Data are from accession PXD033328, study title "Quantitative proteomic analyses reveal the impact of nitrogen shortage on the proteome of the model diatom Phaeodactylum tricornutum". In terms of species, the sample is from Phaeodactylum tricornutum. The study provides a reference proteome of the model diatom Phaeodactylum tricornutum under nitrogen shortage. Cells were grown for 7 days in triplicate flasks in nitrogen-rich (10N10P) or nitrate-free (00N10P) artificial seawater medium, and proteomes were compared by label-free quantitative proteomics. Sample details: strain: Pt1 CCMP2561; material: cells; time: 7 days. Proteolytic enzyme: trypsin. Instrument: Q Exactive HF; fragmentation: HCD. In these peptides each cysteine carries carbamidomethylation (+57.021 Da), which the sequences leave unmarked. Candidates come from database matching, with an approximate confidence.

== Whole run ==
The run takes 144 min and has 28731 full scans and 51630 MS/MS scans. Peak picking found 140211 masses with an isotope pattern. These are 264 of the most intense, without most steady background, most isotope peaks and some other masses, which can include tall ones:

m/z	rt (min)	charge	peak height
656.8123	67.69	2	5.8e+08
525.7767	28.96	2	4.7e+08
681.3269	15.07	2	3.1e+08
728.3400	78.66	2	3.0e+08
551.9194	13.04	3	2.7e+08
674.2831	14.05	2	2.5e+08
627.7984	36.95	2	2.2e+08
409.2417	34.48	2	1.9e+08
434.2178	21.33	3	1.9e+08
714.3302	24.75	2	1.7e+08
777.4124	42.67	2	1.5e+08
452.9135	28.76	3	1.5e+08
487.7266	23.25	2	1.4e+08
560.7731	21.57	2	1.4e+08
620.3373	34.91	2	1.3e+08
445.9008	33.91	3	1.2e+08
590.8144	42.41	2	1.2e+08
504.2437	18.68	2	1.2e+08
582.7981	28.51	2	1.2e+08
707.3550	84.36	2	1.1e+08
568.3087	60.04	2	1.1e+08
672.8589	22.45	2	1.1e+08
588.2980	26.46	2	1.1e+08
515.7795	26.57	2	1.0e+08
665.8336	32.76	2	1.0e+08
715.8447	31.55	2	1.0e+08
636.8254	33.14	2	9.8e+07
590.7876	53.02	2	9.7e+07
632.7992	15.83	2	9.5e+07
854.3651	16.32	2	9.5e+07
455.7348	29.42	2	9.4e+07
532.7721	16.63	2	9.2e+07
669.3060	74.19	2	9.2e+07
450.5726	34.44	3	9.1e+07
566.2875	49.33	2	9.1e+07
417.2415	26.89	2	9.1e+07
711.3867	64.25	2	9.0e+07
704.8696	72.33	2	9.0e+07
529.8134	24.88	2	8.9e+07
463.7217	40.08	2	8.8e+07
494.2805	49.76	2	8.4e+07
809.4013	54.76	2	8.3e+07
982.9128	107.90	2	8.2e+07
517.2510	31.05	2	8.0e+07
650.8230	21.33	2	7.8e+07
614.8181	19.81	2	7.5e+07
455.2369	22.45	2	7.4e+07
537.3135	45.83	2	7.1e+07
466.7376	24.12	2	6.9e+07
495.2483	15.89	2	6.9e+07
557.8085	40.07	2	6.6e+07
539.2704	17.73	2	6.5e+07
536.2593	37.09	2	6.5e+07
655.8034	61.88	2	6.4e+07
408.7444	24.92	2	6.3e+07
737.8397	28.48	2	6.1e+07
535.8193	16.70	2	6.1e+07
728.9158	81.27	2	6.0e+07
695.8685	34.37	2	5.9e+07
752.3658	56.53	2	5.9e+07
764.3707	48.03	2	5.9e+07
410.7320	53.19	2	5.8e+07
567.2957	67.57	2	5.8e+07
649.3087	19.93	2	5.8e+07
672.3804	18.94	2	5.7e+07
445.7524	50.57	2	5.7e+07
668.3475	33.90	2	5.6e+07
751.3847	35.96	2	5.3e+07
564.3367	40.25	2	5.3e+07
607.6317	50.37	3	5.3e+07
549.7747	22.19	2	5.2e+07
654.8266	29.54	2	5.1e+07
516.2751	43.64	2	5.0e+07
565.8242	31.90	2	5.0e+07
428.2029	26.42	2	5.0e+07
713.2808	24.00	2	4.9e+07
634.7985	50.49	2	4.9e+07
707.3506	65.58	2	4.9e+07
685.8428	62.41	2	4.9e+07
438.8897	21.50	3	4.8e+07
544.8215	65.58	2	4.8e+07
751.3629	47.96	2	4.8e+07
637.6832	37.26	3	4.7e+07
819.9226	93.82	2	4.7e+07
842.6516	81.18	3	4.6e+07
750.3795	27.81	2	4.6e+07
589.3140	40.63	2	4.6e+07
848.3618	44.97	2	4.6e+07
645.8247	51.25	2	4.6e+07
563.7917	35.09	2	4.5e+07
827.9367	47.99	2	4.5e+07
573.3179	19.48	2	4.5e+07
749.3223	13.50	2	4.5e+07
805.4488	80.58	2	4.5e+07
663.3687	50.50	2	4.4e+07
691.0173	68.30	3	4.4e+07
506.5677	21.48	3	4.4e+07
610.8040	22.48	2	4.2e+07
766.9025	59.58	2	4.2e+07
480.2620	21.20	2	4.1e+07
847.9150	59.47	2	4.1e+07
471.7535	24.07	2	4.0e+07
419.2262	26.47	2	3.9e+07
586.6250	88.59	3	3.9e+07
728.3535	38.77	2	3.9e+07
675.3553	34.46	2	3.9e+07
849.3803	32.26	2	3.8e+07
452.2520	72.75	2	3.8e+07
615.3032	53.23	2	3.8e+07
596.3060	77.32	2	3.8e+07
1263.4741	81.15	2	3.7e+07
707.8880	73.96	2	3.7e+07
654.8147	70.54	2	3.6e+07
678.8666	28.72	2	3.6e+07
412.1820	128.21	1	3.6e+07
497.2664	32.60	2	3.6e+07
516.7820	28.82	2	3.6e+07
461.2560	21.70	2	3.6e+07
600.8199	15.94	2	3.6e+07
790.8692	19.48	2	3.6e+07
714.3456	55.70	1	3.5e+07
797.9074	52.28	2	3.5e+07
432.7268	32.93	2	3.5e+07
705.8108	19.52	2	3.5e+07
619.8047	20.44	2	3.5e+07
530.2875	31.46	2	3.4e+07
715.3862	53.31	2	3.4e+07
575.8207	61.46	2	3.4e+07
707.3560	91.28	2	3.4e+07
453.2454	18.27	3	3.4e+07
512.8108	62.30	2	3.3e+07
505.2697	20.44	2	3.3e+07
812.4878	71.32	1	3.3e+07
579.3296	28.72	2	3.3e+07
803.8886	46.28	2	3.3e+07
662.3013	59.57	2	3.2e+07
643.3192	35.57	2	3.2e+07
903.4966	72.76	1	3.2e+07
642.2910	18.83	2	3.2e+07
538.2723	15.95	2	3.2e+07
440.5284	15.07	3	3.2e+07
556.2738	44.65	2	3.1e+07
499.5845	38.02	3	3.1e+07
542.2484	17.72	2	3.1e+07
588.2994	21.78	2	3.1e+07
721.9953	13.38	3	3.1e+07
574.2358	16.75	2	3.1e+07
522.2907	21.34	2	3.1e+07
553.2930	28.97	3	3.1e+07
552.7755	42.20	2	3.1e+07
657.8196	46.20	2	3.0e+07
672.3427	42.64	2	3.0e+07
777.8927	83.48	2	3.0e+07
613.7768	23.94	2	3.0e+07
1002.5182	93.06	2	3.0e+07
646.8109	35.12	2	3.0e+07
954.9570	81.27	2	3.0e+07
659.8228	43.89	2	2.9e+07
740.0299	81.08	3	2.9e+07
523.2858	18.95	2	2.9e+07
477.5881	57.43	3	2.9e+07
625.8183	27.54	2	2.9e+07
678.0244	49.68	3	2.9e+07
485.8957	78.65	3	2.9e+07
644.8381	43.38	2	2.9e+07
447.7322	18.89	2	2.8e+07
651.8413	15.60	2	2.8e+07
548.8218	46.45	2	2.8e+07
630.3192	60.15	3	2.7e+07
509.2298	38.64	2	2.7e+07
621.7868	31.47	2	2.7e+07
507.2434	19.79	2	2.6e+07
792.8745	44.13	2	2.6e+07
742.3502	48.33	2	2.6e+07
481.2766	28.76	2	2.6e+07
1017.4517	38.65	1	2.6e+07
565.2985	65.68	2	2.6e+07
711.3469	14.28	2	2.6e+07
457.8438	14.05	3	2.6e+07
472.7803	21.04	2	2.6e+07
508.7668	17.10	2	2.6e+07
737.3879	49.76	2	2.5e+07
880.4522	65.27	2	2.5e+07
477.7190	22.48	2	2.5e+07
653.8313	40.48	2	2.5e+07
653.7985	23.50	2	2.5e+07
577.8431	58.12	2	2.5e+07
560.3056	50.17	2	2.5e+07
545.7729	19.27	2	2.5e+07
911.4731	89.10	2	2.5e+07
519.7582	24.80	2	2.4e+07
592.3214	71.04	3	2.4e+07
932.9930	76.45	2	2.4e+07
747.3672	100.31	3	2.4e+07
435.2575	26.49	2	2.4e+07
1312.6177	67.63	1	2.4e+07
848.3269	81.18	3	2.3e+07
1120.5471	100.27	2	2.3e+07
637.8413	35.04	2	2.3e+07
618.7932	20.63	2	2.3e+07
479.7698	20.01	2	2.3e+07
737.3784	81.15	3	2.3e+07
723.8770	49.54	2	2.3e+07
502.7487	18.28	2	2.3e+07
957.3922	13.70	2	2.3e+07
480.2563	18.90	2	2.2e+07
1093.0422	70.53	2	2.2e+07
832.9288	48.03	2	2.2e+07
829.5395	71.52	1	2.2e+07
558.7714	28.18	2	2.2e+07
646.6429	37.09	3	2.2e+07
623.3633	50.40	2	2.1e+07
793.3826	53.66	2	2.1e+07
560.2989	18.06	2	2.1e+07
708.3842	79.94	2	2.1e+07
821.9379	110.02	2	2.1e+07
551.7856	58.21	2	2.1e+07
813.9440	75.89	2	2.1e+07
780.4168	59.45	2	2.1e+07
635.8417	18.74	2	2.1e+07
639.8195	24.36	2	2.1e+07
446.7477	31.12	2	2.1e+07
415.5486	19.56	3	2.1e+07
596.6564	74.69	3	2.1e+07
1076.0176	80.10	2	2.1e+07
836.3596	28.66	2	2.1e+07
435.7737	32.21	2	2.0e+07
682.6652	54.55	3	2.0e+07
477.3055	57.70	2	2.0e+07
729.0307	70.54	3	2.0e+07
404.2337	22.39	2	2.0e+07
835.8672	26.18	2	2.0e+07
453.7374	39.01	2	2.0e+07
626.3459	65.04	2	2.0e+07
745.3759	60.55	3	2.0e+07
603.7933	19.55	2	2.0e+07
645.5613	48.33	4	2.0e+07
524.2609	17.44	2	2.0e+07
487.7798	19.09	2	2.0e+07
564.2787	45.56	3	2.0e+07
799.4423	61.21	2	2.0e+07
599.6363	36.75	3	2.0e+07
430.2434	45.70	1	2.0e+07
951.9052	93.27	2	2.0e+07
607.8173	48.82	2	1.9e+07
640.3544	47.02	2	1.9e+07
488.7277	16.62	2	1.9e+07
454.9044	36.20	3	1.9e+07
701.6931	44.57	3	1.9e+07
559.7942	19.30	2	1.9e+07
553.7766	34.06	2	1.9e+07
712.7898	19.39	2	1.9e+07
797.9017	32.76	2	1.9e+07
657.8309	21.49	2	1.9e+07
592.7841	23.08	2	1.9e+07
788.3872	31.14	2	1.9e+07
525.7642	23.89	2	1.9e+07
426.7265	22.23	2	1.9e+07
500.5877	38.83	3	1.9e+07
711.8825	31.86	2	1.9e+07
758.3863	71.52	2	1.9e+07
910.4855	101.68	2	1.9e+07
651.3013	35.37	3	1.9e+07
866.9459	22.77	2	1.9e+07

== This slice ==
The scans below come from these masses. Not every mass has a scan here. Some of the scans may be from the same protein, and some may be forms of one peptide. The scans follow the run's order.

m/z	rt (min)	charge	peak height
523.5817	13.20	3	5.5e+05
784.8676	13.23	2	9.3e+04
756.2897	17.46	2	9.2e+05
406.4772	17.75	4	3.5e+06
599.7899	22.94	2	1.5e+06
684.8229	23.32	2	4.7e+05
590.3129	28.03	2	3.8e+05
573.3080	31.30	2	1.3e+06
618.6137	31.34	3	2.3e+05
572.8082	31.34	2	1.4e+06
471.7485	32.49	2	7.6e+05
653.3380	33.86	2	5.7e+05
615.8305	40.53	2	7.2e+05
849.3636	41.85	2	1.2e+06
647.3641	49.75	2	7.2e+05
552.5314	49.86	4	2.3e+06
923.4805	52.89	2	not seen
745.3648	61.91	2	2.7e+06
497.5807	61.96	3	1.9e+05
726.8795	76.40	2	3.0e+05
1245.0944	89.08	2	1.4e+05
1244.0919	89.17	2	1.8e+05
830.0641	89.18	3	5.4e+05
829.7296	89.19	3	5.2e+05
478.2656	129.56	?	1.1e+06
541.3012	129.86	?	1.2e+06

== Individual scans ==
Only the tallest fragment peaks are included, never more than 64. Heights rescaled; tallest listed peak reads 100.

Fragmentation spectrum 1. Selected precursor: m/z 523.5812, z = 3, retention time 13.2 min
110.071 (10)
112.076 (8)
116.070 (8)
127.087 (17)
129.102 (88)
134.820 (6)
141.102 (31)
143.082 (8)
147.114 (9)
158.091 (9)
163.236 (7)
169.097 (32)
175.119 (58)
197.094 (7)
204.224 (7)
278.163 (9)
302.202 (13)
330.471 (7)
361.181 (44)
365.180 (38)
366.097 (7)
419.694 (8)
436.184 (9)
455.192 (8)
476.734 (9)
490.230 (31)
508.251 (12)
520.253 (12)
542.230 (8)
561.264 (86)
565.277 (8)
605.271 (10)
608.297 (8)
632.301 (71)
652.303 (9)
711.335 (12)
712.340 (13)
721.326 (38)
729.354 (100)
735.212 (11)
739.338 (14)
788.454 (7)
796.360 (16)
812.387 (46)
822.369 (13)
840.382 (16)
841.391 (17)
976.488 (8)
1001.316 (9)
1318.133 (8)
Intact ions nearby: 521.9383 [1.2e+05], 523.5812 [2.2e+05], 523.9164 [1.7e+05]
Annotation:
175.119: y1
361.181: y3
490.230: y4
561.264: y5
632.301: y6
729.354: y7
365.180: y7++
508.251: b4
565.277: b5
652.303: b6
739.338: b7
840.382: b8
158.091: y1-NH3
711.335: y7-H2O
812.387: y8-H2O
278.163: b2-H2O
721.326: b7-H2O
822.369: b8-H2O
112.076: a1
141.102: int(PA-CO)
143.082: int(AA)
169.097: int(PA)
841.391: b8 M+1
Best match: [Acetyl]-PRPDGSSTPAAEGER
How sure: 99%
Other possibilities: none close
Protein: Triosephosphate isomerase (PTTT1_LOCUS40567, A0A8J9T2Y1)

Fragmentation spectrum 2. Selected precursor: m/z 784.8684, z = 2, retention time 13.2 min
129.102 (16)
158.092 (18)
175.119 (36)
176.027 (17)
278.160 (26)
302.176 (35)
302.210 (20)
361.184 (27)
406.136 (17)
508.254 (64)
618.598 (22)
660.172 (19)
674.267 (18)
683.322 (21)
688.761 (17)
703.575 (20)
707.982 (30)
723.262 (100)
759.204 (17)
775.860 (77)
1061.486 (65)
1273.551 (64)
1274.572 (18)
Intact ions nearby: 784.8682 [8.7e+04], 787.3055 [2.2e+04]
The same neutral mass as scan 1, in a different charge state and at about the same time. Recurring here: scan 1's b4, y1 and y3.
Annotation:
175.119: y1
361.184: y3
1061.486: y11
1273.551: y13
508.254: b4
158.092: y1-NH3
278.160: b2-H2O
775.860: precursor-H2O++
Best match: [Acetyl]-PRPDGSSTPAAEGER
How sure: 90%
Other possibilities: none close
Protein: Triosephosphate isomerase (PTTT1_LOCUS40567, A0A8J9T2Y1)

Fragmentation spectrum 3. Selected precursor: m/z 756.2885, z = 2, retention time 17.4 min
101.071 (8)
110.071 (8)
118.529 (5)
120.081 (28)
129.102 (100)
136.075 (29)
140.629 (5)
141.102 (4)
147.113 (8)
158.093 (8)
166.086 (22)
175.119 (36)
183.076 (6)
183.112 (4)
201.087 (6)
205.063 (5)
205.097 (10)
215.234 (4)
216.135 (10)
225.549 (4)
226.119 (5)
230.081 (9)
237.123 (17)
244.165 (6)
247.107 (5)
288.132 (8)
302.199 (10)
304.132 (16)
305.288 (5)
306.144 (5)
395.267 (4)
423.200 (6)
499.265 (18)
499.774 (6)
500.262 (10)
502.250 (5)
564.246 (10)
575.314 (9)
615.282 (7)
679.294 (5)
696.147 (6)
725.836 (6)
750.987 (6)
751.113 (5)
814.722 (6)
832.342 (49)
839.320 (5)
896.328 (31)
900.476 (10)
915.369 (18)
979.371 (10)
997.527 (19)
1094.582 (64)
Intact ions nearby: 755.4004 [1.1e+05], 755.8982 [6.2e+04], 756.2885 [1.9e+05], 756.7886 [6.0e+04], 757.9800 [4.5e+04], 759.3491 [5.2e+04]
Annotation:
175.119: y1
564.246: y5
679.294: y6
839.320: y7
896.328: y8
205.097: b2
306.144: b3
158.093: y1-NH3
615.282: y6-CH4SO
979.371: y9-CH4SO
288.132: b3-H2O
120.081: immonium F
136.075: immonium Y
Best match: FGTYM[Oxidation]GCDAM[Oxidation]GNR
How sure: 99%
Other possibilities: none close
Protein: NADH dehydrogenase [ubiquinone] 1 alpha subcomplex subunit 12 (PTTT1_LOCUS52104, A0A8J9TNG8)

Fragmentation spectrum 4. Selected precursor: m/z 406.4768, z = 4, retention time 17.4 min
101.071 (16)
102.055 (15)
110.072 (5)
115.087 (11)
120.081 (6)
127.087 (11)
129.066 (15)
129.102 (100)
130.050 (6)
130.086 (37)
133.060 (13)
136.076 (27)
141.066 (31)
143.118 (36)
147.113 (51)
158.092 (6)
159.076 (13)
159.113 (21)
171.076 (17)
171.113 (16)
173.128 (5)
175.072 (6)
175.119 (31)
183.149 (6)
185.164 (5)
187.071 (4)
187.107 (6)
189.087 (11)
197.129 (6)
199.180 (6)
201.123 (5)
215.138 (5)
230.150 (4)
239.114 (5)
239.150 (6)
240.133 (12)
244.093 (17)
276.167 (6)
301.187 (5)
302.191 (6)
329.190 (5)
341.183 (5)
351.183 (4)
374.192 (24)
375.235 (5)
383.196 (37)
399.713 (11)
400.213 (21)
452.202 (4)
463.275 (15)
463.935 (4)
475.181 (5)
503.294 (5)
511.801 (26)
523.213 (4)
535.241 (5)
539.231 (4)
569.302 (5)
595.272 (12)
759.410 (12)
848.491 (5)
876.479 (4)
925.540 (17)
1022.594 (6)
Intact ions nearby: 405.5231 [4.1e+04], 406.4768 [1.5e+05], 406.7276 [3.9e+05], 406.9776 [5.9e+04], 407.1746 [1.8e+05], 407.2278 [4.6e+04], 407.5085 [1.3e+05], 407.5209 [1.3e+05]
Annotation:
147.113: y1
925.540: y8
463.275: y8++
1022.594: y9
511.801: y9++
129.102: y1-H2O
130.086: y1-NH3
189.087: a2
101.071: immonium Q
Best match: TDQQKPPDRLPTVK
How sure: 60%
Other possibilities: none close
Protein: Uncharacterized protein (PHATRDRAFT_38175, B7G554), if the peptide is right

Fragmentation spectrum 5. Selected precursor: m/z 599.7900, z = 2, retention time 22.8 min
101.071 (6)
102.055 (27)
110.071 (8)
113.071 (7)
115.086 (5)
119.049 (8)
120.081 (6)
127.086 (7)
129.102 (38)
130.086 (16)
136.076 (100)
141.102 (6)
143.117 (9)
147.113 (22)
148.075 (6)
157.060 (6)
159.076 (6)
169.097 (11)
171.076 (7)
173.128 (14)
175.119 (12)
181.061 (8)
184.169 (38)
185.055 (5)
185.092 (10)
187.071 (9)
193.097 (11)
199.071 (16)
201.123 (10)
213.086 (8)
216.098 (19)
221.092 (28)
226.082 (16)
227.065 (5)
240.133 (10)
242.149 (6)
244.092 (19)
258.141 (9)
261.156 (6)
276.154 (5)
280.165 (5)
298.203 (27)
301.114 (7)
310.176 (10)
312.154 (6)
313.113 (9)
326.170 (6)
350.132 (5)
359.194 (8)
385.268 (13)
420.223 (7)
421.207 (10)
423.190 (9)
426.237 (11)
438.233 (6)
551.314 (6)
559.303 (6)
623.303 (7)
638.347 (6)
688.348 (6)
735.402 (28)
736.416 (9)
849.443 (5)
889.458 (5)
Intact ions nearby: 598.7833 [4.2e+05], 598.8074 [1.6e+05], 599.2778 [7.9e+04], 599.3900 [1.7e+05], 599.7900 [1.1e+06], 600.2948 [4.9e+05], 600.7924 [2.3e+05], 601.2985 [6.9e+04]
Annotation:
147.113: y1
310.176: y2
438.233: y3
551.314: y4
638.347: y5
735.402: y6
849.443: y7
221.092: b2
350.132: b3
129.102: y1-H2O
130.086: y1-NH3
420.223: y3-H2O
421.207: y3-NH3
359.194: y6-H2O++
193.097: a2
301.114: int(GEN)
426.237: int(PSLQ)
101.071: immonium Q
102.055: immonium E
136.076: immonium Y
Best match: YGENPSLQYK
How sure: 99%
Other possibilities: none close
Protein: Uncharacterized protein (PTTT1_LOCUS11135, A0A8J9T184)

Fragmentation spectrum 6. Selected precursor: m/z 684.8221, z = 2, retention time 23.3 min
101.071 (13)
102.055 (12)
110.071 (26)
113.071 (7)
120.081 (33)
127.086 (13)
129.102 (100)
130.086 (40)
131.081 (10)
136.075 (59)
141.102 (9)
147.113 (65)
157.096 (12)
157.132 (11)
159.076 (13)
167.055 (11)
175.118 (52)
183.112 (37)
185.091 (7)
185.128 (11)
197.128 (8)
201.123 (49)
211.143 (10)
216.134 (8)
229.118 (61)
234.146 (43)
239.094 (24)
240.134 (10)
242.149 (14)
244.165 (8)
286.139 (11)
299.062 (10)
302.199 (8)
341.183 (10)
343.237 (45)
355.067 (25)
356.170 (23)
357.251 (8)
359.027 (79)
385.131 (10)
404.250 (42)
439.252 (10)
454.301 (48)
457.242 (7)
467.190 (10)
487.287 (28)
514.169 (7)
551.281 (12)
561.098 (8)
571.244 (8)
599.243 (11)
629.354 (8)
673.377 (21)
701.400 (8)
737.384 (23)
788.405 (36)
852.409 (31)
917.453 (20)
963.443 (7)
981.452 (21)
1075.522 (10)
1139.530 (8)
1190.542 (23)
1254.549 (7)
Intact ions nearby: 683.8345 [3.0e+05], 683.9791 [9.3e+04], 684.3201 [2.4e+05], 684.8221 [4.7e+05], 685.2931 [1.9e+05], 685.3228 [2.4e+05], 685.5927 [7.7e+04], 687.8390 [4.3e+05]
Annotation:
147.113: y1
234.146: y2
404.250: y4
551.281: y5
737.384: y7
852.409: y8
981.452: y9
1139.530: y11
1254.549: y12
229.118: b2
286.139: b3
129.102: y1-H2O
130.086: y1-NH3
216.134: y2-H2O
487.287: y5-CH4SO
917.453: y9-CH4SO
963.443: y9-H2O
1075.522: y11-CH4SO
1190.542: y12-CH4SO
201.123: a2
102.055: immonium E
Best match: IDGTEDSVM[Oxidation]GLSK at M+1
How sure: 99%
Other possibilities: none close
Protein: Maf-like protein (PTTT1_LOCUS28129, A0A8J9SP10)

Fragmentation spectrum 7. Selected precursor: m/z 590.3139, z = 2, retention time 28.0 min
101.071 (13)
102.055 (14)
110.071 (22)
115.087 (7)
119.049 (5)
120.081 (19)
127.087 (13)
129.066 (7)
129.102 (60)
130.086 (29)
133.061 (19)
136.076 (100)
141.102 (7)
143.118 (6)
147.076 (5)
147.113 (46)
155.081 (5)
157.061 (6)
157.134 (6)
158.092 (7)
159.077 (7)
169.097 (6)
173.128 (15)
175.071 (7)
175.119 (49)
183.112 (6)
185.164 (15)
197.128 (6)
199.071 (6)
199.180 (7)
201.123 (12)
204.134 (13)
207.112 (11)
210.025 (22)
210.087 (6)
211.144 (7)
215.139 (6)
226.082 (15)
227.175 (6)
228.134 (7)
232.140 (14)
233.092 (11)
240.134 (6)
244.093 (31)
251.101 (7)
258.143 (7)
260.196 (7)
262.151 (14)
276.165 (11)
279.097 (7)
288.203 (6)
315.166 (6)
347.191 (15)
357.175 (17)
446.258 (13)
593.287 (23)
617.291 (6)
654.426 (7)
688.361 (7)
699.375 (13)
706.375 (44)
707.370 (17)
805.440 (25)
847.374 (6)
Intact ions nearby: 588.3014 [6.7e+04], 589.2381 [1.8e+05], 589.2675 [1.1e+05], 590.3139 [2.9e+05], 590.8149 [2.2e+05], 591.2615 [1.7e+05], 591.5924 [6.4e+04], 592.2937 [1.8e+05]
Annotation:
175.119: y1
262.151: y2
593.287: y5
706.375: y6
805.440: y7
175.071: b2
158.092: y1-NH3
688.361: y6-H2O
157.061: b2-H2O
244.093: b3-H2O
357.175: b4-H2O
147.076: a2
102.055: immonium E
Best match: SSSLVLTTESR
How sure: 98%
Other possibilities: none close
Protein: ADP-ribosylglycohydrolase (PHATRDRAFT_39635, B7G976)

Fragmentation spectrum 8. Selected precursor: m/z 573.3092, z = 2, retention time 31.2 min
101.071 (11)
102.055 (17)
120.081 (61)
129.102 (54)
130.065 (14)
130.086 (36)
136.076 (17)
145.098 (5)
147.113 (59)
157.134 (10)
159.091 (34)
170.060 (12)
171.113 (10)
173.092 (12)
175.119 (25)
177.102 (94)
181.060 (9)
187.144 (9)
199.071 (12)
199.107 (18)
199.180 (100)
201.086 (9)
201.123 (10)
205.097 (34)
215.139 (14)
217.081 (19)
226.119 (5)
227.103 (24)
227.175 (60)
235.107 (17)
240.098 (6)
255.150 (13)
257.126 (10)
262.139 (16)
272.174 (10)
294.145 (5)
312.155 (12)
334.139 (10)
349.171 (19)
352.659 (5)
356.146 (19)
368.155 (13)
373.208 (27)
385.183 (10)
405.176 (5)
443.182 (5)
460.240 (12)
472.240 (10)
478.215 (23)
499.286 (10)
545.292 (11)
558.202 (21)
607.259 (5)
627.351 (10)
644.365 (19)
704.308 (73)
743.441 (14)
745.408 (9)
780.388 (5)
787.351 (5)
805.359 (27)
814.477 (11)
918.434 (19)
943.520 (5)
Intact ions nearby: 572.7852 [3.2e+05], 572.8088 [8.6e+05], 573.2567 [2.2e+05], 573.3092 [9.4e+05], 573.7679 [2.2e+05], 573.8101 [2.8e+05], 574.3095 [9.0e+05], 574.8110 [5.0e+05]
Annotation:
147.113: y1
262.139: y2
349.171: y3
478.215: y4
607.259: y5
704.308: y6
352.659: y6++
805.359: y7
918.434: y8
227.175: b2
129.102: y1-H2O
130.086: y1-NH3
787.351: y7-H2O
199.180: a2
356.146: int(PEE)
558.202: int(PEESD)
102.055: immonium E
Best match: ILLTPEESDK at M+1
How sure: 99%
Other possibilities: none close
Protein: Uncharacterized protein (PTTT1_LOCUS29220, A0A8J9SPE2)

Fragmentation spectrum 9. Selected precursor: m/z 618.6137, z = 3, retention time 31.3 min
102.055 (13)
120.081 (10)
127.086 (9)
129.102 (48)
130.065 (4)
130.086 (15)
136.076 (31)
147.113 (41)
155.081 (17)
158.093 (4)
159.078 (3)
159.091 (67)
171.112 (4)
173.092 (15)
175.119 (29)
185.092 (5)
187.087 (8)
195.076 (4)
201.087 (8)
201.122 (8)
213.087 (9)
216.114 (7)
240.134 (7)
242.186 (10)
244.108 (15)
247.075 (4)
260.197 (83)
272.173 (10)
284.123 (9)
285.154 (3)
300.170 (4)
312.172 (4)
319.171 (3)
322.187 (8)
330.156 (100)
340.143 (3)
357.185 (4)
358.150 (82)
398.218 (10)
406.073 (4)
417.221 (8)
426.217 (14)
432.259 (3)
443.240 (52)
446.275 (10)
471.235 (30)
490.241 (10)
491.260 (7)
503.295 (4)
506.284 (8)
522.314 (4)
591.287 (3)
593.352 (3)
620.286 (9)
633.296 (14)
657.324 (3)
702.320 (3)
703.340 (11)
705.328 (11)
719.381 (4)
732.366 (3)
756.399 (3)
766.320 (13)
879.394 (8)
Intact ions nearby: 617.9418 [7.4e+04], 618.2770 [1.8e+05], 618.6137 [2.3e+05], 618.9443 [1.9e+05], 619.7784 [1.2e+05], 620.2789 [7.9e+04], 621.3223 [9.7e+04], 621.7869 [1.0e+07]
Annotation:
147.113: y1
491.260: y4
703.340: y6
490.241: b4
766.320: b6
129.102: y1-H2O
130.086: y1-NH3
201.122: y2-NH3
702.320: b6-CH4SO
102.055: immonium E
120.081: immonium F
Best match: REGFEM[Oxidation]PGETPDLCAK at M+1
How sure: 50%
Other possibilities: none close
Protein: Triosephosphate isomerase (PTTT1_LOCUS40567, A0A8J9T2Y1), if the peptide is right

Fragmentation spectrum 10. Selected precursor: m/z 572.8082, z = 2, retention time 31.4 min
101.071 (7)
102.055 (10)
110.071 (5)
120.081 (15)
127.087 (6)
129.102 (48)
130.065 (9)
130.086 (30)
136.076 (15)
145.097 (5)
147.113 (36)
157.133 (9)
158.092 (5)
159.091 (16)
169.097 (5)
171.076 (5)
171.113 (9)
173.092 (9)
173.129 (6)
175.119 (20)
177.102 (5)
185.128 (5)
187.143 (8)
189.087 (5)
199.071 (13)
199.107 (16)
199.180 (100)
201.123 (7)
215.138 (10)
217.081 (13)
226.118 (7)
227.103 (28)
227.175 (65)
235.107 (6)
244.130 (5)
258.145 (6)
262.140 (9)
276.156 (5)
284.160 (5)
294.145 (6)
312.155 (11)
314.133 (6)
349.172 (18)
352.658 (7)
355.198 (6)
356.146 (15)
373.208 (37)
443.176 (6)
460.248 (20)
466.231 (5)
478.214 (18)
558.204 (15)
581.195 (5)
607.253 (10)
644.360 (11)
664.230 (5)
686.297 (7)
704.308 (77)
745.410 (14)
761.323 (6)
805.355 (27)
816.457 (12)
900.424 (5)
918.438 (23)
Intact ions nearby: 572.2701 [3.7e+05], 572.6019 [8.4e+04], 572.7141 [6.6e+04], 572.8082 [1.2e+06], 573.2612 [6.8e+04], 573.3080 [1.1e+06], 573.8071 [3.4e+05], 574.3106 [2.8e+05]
Annotation:
147.113: y1
262.140: y2
349.172: y3
478.214: y4
607.253: y5
704.308: y6
352.658: y6++
805.355: y7
918.438: y8
227.175: b2
129.102: y1-H2O
130.086: y1-NH3
244.130: y2-H2O
686.297: y6-H2O
900.424: y8-H2O
199.180: a2
171.113: int(TP-CO)
187.143: int(LT-CO)
189.087: int(ES-CO)
199.071: int(ES-H2O)
199.107: int(TP)
215.138: int(LT)
217.081: int(ES)
227.103: int(PE)
356.146: int(PEE)
443.176: int(PEES)
558.204: int(PEESD)
102.055: immonium E
Best match: ILLTPEESDK
How sure: 99%
Other possibilities: none close
Protein: Uncharacterized protein (PTTT1_LOCUS29220, A0A8J9SPE2)

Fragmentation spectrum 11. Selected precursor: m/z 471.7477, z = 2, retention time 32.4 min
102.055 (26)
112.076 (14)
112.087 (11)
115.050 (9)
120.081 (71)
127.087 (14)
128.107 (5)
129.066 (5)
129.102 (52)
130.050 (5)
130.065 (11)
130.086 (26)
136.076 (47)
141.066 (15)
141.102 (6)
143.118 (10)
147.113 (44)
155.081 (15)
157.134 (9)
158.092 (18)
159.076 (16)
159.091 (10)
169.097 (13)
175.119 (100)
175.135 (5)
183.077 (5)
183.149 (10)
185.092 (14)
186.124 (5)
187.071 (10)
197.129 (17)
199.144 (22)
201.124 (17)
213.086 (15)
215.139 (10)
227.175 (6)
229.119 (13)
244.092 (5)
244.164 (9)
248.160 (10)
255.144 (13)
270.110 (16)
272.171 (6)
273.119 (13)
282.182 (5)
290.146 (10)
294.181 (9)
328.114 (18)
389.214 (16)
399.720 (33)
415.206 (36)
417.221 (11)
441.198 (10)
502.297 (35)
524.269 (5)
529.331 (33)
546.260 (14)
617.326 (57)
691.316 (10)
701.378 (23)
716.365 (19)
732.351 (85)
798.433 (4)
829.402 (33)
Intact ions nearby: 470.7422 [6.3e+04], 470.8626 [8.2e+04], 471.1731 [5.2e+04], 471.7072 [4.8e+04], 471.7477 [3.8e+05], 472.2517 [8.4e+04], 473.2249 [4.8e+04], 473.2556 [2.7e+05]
Annotation:
175.119: y1
290.146: y2
389.214: y3
502.297: y4
617.326: y5
732.351: y6
829.402: y7
415.206: y7++
441.198: b4
158.092: y1-NH3
273.119: y2-NH3
183.149: a2
328.114: int(PDD)
112.087: immonium R-NH3
Best match: LPDDLVDR
How sure: 99%
Other possibilities: none close
Protein: Maf-like protein (PTTT1_LOCUS28129, A0A8J9SP10)

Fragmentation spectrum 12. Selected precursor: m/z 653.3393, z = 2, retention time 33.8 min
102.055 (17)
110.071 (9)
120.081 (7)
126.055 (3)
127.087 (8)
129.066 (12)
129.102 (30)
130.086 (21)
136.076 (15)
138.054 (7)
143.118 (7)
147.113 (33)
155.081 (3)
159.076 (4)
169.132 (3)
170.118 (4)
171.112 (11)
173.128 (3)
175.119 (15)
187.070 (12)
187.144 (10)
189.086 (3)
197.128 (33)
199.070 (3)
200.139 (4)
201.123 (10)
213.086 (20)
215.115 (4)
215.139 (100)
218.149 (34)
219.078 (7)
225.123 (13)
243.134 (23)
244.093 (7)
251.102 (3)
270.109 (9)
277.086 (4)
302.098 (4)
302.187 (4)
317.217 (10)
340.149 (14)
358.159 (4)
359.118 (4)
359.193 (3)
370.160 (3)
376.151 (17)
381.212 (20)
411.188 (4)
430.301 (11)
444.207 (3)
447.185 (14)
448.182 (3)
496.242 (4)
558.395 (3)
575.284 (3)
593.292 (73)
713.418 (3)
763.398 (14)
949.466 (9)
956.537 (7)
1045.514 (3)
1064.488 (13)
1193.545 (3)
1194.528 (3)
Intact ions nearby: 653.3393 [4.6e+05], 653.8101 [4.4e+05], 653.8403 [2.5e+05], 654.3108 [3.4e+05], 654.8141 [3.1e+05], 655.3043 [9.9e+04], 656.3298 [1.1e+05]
Annotation: none made
Best match: no peptide assigned

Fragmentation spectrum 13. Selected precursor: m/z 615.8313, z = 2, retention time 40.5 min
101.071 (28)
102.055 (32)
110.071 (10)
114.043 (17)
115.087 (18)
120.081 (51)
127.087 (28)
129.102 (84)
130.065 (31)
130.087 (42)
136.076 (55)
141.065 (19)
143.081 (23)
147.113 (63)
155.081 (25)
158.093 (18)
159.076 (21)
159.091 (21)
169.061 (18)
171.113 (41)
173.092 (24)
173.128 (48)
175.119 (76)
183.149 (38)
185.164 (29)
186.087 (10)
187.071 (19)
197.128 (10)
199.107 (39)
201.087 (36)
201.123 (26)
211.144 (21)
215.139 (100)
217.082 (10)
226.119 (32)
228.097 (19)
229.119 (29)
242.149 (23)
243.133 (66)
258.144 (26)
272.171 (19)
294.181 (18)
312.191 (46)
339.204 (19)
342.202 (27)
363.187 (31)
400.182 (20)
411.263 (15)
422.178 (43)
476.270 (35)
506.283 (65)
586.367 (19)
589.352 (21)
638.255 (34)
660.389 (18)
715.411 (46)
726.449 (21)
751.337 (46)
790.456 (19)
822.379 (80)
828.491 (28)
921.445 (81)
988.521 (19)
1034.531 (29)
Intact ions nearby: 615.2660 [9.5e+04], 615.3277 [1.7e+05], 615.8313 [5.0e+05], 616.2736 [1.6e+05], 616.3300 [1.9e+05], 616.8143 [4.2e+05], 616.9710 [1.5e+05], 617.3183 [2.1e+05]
Annotation:
175.119: y1
586.367: y5
715.411: y6
828.491: y7
187.071: b2
158.093: y1-NH3
169.061: b2-H2O
159.076: a2
101.071: immonium Q
102.055: immonium E
Best match: GENTLEVQLAR at M+1
How sure: 85%
Other possibilities: none close
Protein: ADP-ribosylglycohydrolase (PHATRDRAFT_39635, B7G976)

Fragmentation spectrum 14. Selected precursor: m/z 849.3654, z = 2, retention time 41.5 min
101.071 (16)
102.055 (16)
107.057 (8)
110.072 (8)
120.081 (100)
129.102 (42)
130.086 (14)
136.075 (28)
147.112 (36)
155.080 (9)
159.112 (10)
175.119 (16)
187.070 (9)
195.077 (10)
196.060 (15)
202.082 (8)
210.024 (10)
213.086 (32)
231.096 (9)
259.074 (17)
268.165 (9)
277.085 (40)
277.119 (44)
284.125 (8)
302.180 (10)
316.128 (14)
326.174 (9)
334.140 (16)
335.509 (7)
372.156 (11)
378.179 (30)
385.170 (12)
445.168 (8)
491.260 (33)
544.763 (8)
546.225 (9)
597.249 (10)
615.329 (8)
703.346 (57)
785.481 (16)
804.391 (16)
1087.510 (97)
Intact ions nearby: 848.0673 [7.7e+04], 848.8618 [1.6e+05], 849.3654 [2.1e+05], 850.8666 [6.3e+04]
Annotation:
147.112: y1
378.179: y3
491.260: y4
703.346: y6
804.391: y7
1087.510: y10
187.070: b2
334.140: b3
129.102: y1-H2O
130.086: y1-NH3
316.128: b3-H2O
445.168: b4-H2O
102.055: a1
155.080: int(PG)
213.086: int(PD)
231.096: int(ET)
259.074: int(EM[Oxidation]-H2O)
277.085: int(EM[Oxidation])
277.119: int(FE)
284.125: int(PGE)
385.170: int(PGET)
597.249: int(PGETPD)
120.081: immonium F
Best match: EGFEM[Oxidation]PGETPDLCAK at M+1
How sure: 99%
Other possibilities: none close
Protein: Triosephosphate isomerase (PTTT1_LOCUS40567, A0A8J9T2Y1)

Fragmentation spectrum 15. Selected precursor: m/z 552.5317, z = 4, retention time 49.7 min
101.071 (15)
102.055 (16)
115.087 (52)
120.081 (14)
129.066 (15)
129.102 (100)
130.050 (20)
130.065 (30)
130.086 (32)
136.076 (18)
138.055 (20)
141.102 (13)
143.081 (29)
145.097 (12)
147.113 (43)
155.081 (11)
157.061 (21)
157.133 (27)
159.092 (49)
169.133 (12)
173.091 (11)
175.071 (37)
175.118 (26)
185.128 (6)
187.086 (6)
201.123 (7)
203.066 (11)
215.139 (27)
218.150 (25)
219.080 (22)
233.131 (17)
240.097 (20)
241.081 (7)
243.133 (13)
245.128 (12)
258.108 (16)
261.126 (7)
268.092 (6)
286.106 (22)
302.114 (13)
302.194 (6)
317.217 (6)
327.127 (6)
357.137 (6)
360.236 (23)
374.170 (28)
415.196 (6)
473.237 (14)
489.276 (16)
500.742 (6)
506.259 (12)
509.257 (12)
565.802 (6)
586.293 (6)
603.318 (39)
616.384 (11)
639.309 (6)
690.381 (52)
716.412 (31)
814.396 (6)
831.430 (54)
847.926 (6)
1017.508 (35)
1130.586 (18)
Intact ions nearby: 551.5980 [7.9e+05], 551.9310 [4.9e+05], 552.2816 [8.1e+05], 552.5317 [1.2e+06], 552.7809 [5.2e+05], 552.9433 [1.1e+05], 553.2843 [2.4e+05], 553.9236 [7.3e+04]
Annotation:
147.113: y1
218.150: y2
317.217: y3
690.381: y6
143.081: b2
129.102: y1-H2O
130.086: y1-NH3
201.123: y2-NH3
115.087: a2
374.170: int(PFE)
473.237: int(QSEK)
101.071: immonium Q
102.055: immonium E
120.081: immonium F
159.092: immonium W
Best match: AAIEQSEKDEWTKPFEVAK at M+1
How sure: 90%
Other possibilities: none close
Protein: NADH dehydrogenase [ubiquinone] 1 alpha subcomplex subunit 12 (PTTT1_LOCUS52104, A0A8J9TNG8)

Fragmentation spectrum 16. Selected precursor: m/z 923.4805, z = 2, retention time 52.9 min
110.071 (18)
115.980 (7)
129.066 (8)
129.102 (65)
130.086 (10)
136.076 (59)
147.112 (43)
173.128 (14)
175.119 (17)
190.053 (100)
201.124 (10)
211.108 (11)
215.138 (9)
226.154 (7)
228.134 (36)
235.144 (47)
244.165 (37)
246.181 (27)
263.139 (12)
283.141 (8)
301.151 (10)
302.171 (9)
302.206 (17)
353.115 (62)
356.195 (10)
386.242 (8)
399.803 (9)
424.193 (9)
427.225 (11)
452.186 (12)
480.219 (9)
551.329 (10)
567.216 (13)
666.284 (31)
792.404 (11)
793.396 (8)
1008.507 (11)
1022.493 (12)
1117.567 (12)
Annotation:
147.112: y1
246.181: y2
228.134: b2
356.195: b3
427.225: b4
792.404: b7
129.102: y1-H2O
130.086: y1-NH3
211.108: b2-NH3
110.071: immonium H
Best match: VQQAVHEFLAM[Oxidation]GGDVVK at M+2
How sure: 70%
Other possibilities: none close
Protein: Uncharacterized protein (PHATRDRAFT_38175, B7G554), if the peptide is right

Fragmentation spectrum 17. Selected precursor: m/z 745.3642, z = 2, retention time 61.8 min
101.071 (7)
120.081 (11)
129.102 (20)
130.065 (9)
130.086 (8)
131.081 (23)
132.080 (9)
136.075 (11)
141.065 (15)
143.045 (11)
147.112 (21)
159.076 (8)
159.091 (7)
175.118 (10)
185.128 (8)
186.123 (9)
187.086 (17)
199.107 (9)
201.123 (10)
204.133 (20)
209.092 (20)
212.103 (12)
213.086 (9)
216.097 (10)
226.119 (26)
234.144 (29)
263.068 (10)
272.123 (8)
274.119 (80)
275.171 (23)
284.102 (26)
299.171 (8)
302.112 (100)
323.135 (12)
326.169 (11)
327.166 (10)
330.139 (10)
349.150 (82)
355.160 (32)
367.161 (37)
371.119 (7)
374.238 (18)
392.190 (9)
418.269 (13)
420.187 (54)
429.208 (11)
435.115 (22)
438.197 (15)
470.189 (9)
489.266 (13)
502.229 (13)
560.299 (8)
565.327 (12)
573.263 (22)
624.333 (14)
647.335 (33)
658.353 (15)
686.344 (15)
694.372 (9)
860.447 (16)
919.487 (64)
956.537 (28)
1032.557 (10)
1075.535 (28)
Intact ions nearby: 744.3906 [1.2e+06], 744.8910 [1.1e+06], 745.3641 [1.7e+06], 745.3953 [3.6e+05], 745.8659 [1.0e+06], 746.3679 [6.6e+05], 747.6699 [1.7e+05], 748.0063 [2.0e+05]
Annotation:
147.112: y1
204.133: y2
275.171: y3
374.238: y4
489.266: y5
560.299: y6
647.335: y7
860.447: y9
1075.535: y11
302.112: b2
502.229: b4
129.102: y1-H2O
130.086: y1-NH3
186.123: y2-H2O
284.102: b2-H2O
274.119: a2
330.139: int(SQN)
429.208: int(SQNV)
101.071: immonium Q
159.091: immonium W
Best match: DWISQNVSADVAGK
How sure: 99%
Other possibilities: none close
Protein: Triosephosphate isomerase (PTTT1_LOCUS40567, A0A8J9T2Y1)

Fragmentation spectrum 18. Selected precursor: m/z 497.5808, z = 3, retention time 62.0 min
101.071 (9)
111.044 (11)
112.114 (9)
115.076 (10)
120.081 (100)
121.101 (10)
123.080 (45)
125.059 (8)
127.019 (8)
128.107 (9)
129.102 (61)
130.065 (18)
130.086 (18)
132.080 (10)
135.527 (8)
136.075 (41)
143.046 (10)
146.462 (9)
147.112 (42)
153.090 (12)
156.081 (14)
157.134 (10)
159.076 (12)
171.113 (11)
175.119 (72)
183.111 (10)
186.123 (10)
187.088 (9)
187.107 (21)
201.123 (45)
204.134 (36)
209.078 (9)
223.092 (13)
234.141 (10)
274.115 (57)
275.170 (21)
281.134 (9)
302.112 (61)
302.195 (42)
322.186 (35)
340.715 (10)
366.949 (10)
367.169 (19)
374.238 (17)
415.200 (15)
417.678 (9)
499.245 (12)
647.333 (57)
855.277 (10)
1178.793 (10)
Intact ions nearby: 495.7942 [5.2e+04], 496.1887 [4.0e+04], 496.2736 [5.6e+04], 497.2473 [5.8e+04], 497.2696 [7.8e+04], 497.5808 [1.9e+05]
Annotation:
147.112: y1
204.134: y2
275.170: y3
374.238: y4
647.333: y7
302.112: b2
415.200: b3
129.102: y1-H2O
130.086: y1-NH3
186.123: y2-H2O
187.107: y2-NH3
274.115: a2
101.071: immonium Q
Best match: DWISQNVSADVAGK at M+1
How sure: 98%
Other possibilities: none close
Protein: Triosephosphate isomerase (PTTT1_LOCUS40567, A0A8J9T2Y1)

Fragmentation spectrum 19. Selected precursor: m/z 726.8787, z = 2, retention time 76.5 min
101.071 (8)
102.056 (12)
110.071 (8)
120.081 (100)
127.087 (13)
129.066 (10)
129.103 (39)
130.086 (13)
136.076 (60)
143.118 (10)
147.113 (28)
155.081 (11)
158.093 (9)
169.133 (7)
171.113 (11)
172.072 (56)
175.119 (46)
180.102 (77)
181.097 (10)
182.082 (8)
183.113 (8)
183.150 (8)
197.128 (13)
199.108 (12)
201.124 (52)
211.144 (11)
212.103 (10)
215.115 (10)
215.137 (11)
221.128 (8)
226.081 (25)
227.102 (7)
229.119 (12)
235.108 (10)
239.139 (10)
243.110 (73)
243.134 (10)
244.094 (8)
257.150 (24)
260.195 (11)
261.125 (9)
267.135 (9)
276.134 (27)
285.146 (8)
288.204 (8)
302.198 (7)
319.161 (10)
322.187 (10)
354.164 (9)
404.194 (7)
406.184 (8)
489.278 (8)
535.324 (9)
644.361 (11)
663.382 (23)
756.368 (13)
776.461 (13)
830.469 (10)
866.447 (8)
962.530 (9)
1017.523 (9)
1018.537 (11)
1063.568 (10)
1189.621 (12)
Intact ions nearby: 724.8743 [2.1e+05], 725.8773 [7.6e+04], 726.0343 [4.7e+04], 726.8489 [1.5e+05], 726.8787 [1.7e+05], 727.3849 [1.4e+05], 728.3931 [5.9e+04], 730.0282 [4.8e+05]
Annotation:
147.113: y1
260.195: y2
535.324: y4
663.382: y6
776.461: y7
962.530: y9
1063.568: y10
172.072: b2
243.110: b3
129.103: y1-H2O
130.086: y1-NH3
226.081: b3-NH3
215.115: a3
276.134: int(GAF)
404.194: int(GAFQ)
101.071: immonium Q
102.056: immonium E
120.081: immonium F
Best match: NGAFTGEIGAFQIK
How sure: 99%
Other possibilities: none close
Protein: Triosephosphate isomerase (PTTT1_LOCUS40567, A0A8J9T2Y1)

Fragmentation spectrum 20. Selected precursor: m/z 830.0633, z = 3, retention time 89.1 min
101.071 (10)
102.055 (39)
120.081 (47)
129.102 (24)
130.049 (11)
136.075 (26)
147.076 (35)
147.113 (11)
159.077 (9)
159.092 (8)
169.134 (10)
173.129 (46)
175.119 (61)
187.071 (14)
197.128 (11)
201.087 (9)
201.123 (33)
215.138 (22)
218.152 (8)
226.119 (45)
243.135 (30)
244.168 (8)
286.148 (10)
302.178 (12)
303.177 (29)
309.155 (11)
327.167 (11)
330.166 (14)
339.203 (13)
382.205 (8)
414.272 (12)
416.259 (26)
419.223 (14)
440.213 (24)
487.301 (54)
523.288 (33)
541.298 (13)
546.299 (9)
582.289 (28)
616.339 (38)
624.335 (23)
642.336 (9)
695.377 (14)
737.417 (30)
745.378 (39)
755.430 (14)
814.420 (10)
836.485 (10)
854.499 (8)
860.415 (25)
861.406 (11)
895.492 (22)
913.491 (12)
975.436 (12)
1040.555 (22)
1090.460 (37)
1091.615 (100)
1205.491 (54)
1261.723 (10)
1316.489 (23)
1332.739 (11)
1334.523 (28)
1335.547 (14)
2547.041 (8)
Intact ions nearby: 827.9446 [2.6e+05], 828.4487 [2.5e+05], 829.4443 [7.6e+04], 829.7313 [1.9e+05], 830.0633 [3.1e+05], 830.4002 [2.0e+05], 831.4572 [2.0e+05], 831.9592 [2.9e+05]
Annotation:
175.119: y1
303.177: y2
416.259: y3
487.301: y4
616.339: y5
745.378: y6
860.415: y7
975.436: y8
1090.460: y9
1205.491: y10
1334.523: y11
327.167: b3
541.298: b5
642.336: b6
755.430: b7
854.499: b8
1040.555: b10
286.148: y2-NH3
309.155: b3-H2O
523.288: b5-H2O
624.335: b6-H2O
737.417: b7-H2O
836.485: b8-H2O
159.077: int(GE-CO)
187.071: int(GE)
197.128: int(TL-H2O)
201.087: int(EA)
215.138: int(TL)
226.119: int(PQ)
243.135: int(EL)
101.071: immonium Q
102.055: immonium E
Best match: TPQTLTLVGELEDDDDEEALQR at M+1
How sure: 99%
Other possibilities: none close
Protein: Uncharacterized protein (PTTT1_LOCUS29220, A0A8J9SPE2)

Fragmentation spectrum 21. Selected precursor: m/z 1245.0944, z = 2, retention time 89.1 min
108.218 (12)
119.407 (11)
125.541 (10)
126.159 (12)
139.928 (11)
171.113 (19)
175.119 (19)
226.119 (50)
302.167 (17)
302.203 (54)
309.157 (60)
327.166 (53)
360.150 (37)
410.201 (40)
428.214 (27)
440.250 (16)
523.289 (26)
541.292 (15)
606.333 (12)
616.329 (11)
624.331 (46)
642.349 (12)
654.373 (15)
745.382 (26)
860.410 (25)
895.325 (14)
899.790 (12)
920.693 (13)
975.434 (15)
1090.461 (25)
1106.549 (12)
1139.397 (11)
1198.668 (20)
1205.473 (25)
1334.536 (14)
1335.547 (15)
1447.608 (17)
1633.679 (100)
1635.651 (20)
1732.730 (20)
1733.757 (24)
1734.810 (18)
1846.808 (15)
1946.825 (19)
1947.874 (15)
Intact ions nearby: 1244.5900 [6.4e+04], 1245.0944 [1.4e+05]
Annotation:
175.119: y1
745.382: y6
860.410: y7
975.434: y8
1090.461: y9
1205.473: y10
1334.536: y11
1447.608: y12
1633.679: y14
1732.730: y15
327.166: b3
428.214: b4
541.292: b5
642.349: b6
309.157: b3-H2O
410.201: b4-H2O
523.289: b5-H2O
624.331: b6-H2O
171.113: a2
226.119: int(PQ)
440.250: int(PQTL)
1335.547: y11 M+1
Best match: TPQTLTLVGELEDDDDEEALQR at M+2
How sure: 99%
Other possibilities: none close
Protein: Uncharacterized protein (PTTT1_LOCUS29220, A0A8J9SPE2)

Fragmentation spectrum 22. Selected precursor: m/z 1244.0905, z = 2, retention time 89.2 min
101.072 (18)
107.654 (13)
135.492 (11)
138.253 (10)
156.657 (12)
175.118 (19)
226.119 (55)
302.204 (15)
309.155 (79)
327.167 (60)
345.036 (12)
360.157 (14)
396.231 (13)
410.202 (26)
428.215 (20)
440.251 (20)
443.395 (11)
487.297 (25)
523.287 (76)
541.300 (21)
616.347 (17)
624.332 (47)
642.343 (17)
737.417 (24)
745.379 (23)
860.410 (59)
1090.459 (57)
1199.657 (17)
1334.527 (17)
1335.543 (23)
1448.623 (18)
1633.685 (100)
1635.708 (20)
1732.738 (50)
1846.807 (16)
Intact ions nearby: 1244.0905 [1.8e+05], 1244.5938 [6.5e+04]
Annotation:
175.118: y1
487.297: y4
616.347: y5
745.379: y6
860.410: y7
1090.459: y9
1334.527: y11
1633.685: y14
1732.738: y15
327.167: b3
428.215: b4
541.300: b5
642.343: b6
309.155: b3-H2O
410.202: b4-H2O
523.287: b5-H2O
624.332: b6-H2O
737.417: b7-H2O
226.119: int(PQ)
440.251: int(PQTL)
101.072: immonium Q
Best match: TPQTLTLVGELEDDDDEEALQR
How sure: 99%
Other possibilities: none close
Protein: Uncharacterized protein (PTTT1_LOCUS29220, A0A8J9SPE2)

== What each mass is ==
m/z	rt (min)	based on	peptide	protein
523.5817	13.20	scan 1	[Acetyl]-PRPDGSSTPAAEGER	Triosephosphate isomerase (A0A8J9T2Y1)
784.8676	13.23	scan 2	[Acetyl]-PRPDGSSTPAAEGER	Triosephosphate isomerase (A0A8J9T2Y1)
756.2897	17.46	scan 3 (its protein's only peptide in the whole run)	FGTYM[Oxidation]GCDAM[Oxidation]GNR	NADH dehydrogenase [ubiquinone] 1 alpha subcomplex subunit 12 (A0A8J9TNG8) (rests on one peptide)
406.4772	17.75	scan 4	TDQQKPPDRLPTVK (uncertain)	Uncharacterized protein (B7G554), if the peptide is right
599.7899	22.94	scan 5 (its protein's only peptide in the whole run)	YGENPSLQYK	Uncharacterized protein (A0A8J9T184) (rests on one peptide)
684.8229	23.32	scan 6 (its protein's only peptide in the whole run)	IDGTEDSVM[Oxidation]GLSK at M+1	Maf-like protein (A0A8J9SP10) (rests on one peptide)
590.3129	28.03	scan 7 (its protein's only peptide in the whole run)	SSSLVLTTESR	ADP-ribosylglycohydrolase (B7G976) (rests on one peptide)
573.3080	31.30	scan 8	ILLTPEESDK at M+1	Uncharacterized protein (A0A8J9SPE2)
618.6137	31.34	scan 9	REGFEM[Oxidation]PGETPDLCAK at M+1 (only a guess)	Triosephosphate isomerase (A0A8J9T2Y1), if the peptide is right
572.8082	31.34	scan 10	ILLTPEESDK	Uncharacterized protein (A0A8J9SPE2)
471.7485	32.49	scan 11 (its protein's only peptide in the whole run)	LPDDLVDR	Maf-like protein (A0A8J9SP10) (rests on one peptide)
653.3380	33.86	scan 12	unassigned	-
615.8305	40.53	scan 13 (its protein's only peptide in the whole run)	GENTLEVQLAR at M+1	ADP-ribosylglycohydrolase (B7G976) (rests on one peptide)
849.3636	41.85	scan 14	EGFEM[Oxidation]PGETPDLCAK at M+1	Triosephosphate isomerase (A0A8J9T2Y1)
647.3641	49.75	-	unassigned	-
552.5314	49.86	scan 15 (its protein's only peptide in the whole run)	AAIEQSEKDEWTKPFEVAK at M+1	NADH dehydrogenase [ubiquinone] 1 alpha subcomplex subunit 12 (A0A8J9TNG8) (rests on one peptide)
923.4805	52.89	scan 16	VQQAVHEFLAM[Oxidation]GGDVVK at M+2 (uncertain)	Uncharacterized protein (B7G554), if the peptide is right
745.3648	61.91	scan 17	DWISQNVSADVAGK	Triosephosphate isomerase (A0A8J9T2Y1)
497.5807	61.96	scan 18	DWISQNVSADVAGK at M+1	Triosephosphate isomerase (A0A8J9T2Y1)
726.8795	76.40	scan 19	NGAFTGEIGAFQIK	Triosephosphate isomerase (A0A8J9T2Y1)
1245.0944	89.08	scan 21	TPQTLTLVGELEDDDDEEALQR at M+2	Uncharacterized protein (A0A8J9SPE2)
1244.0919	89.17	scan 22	TPQTLTLVGELEDDDDEEALQR	Uncharacterized protein (A0A8J9SPE2)
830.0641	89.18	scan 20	TPQTLTLVGELEDDDDEEALQR at M+1	Uncharacterized protein (A0A8J9SPE2)
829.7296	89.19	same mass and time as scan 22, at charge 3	TPQTLTLVGELEDDDDEEALQR	Uncharacterized protein (A0A8J9SPE2)
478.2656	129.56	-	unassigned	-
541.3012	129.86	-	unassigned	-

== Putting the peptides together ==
- Scans 1, 2, 14, 17, 18 and 19: 4 peptides of Triosephosphate isomerase (PTTT1_LOCUS40567, A0A8J9T2Y1). These scans cover residues 2-16, 85-98, 114-128 and 209-222 of its 268 residues. Scan 9 may belong here too.
- Scans 3 and 15: 2 peptides of NADH dehydrogenase [ubiquinone] 1 alpha subcomplex subunit 12 (PTTT1_LOCUS52104, A0A8J9TNG8). These scans cover residues 8-20 and 177-195 of its 216 residues.
- Scans 6 and 11: 2 peptides of Maf-like protein (PTTT1_LOCUS28129, A0A8J9SP10). These scans cover residues 146-153 and 182-194 of its 204 residues.
- Scans 7 and 13: 2 peptides of ADP-ribosylglycohydrolase (PHATRDRAFT_39635, B7G976). These scans cover residues 4-14 and 114-124 of its 381 residues.
- Scans 8, 10, 20, 21 and 22: 2 peptides of Uncharacterized protein (PTTT1_LOCUS29220, A0A8J9SPE2). These scans cover residues 157-178 and 233-242 of its 264 residues.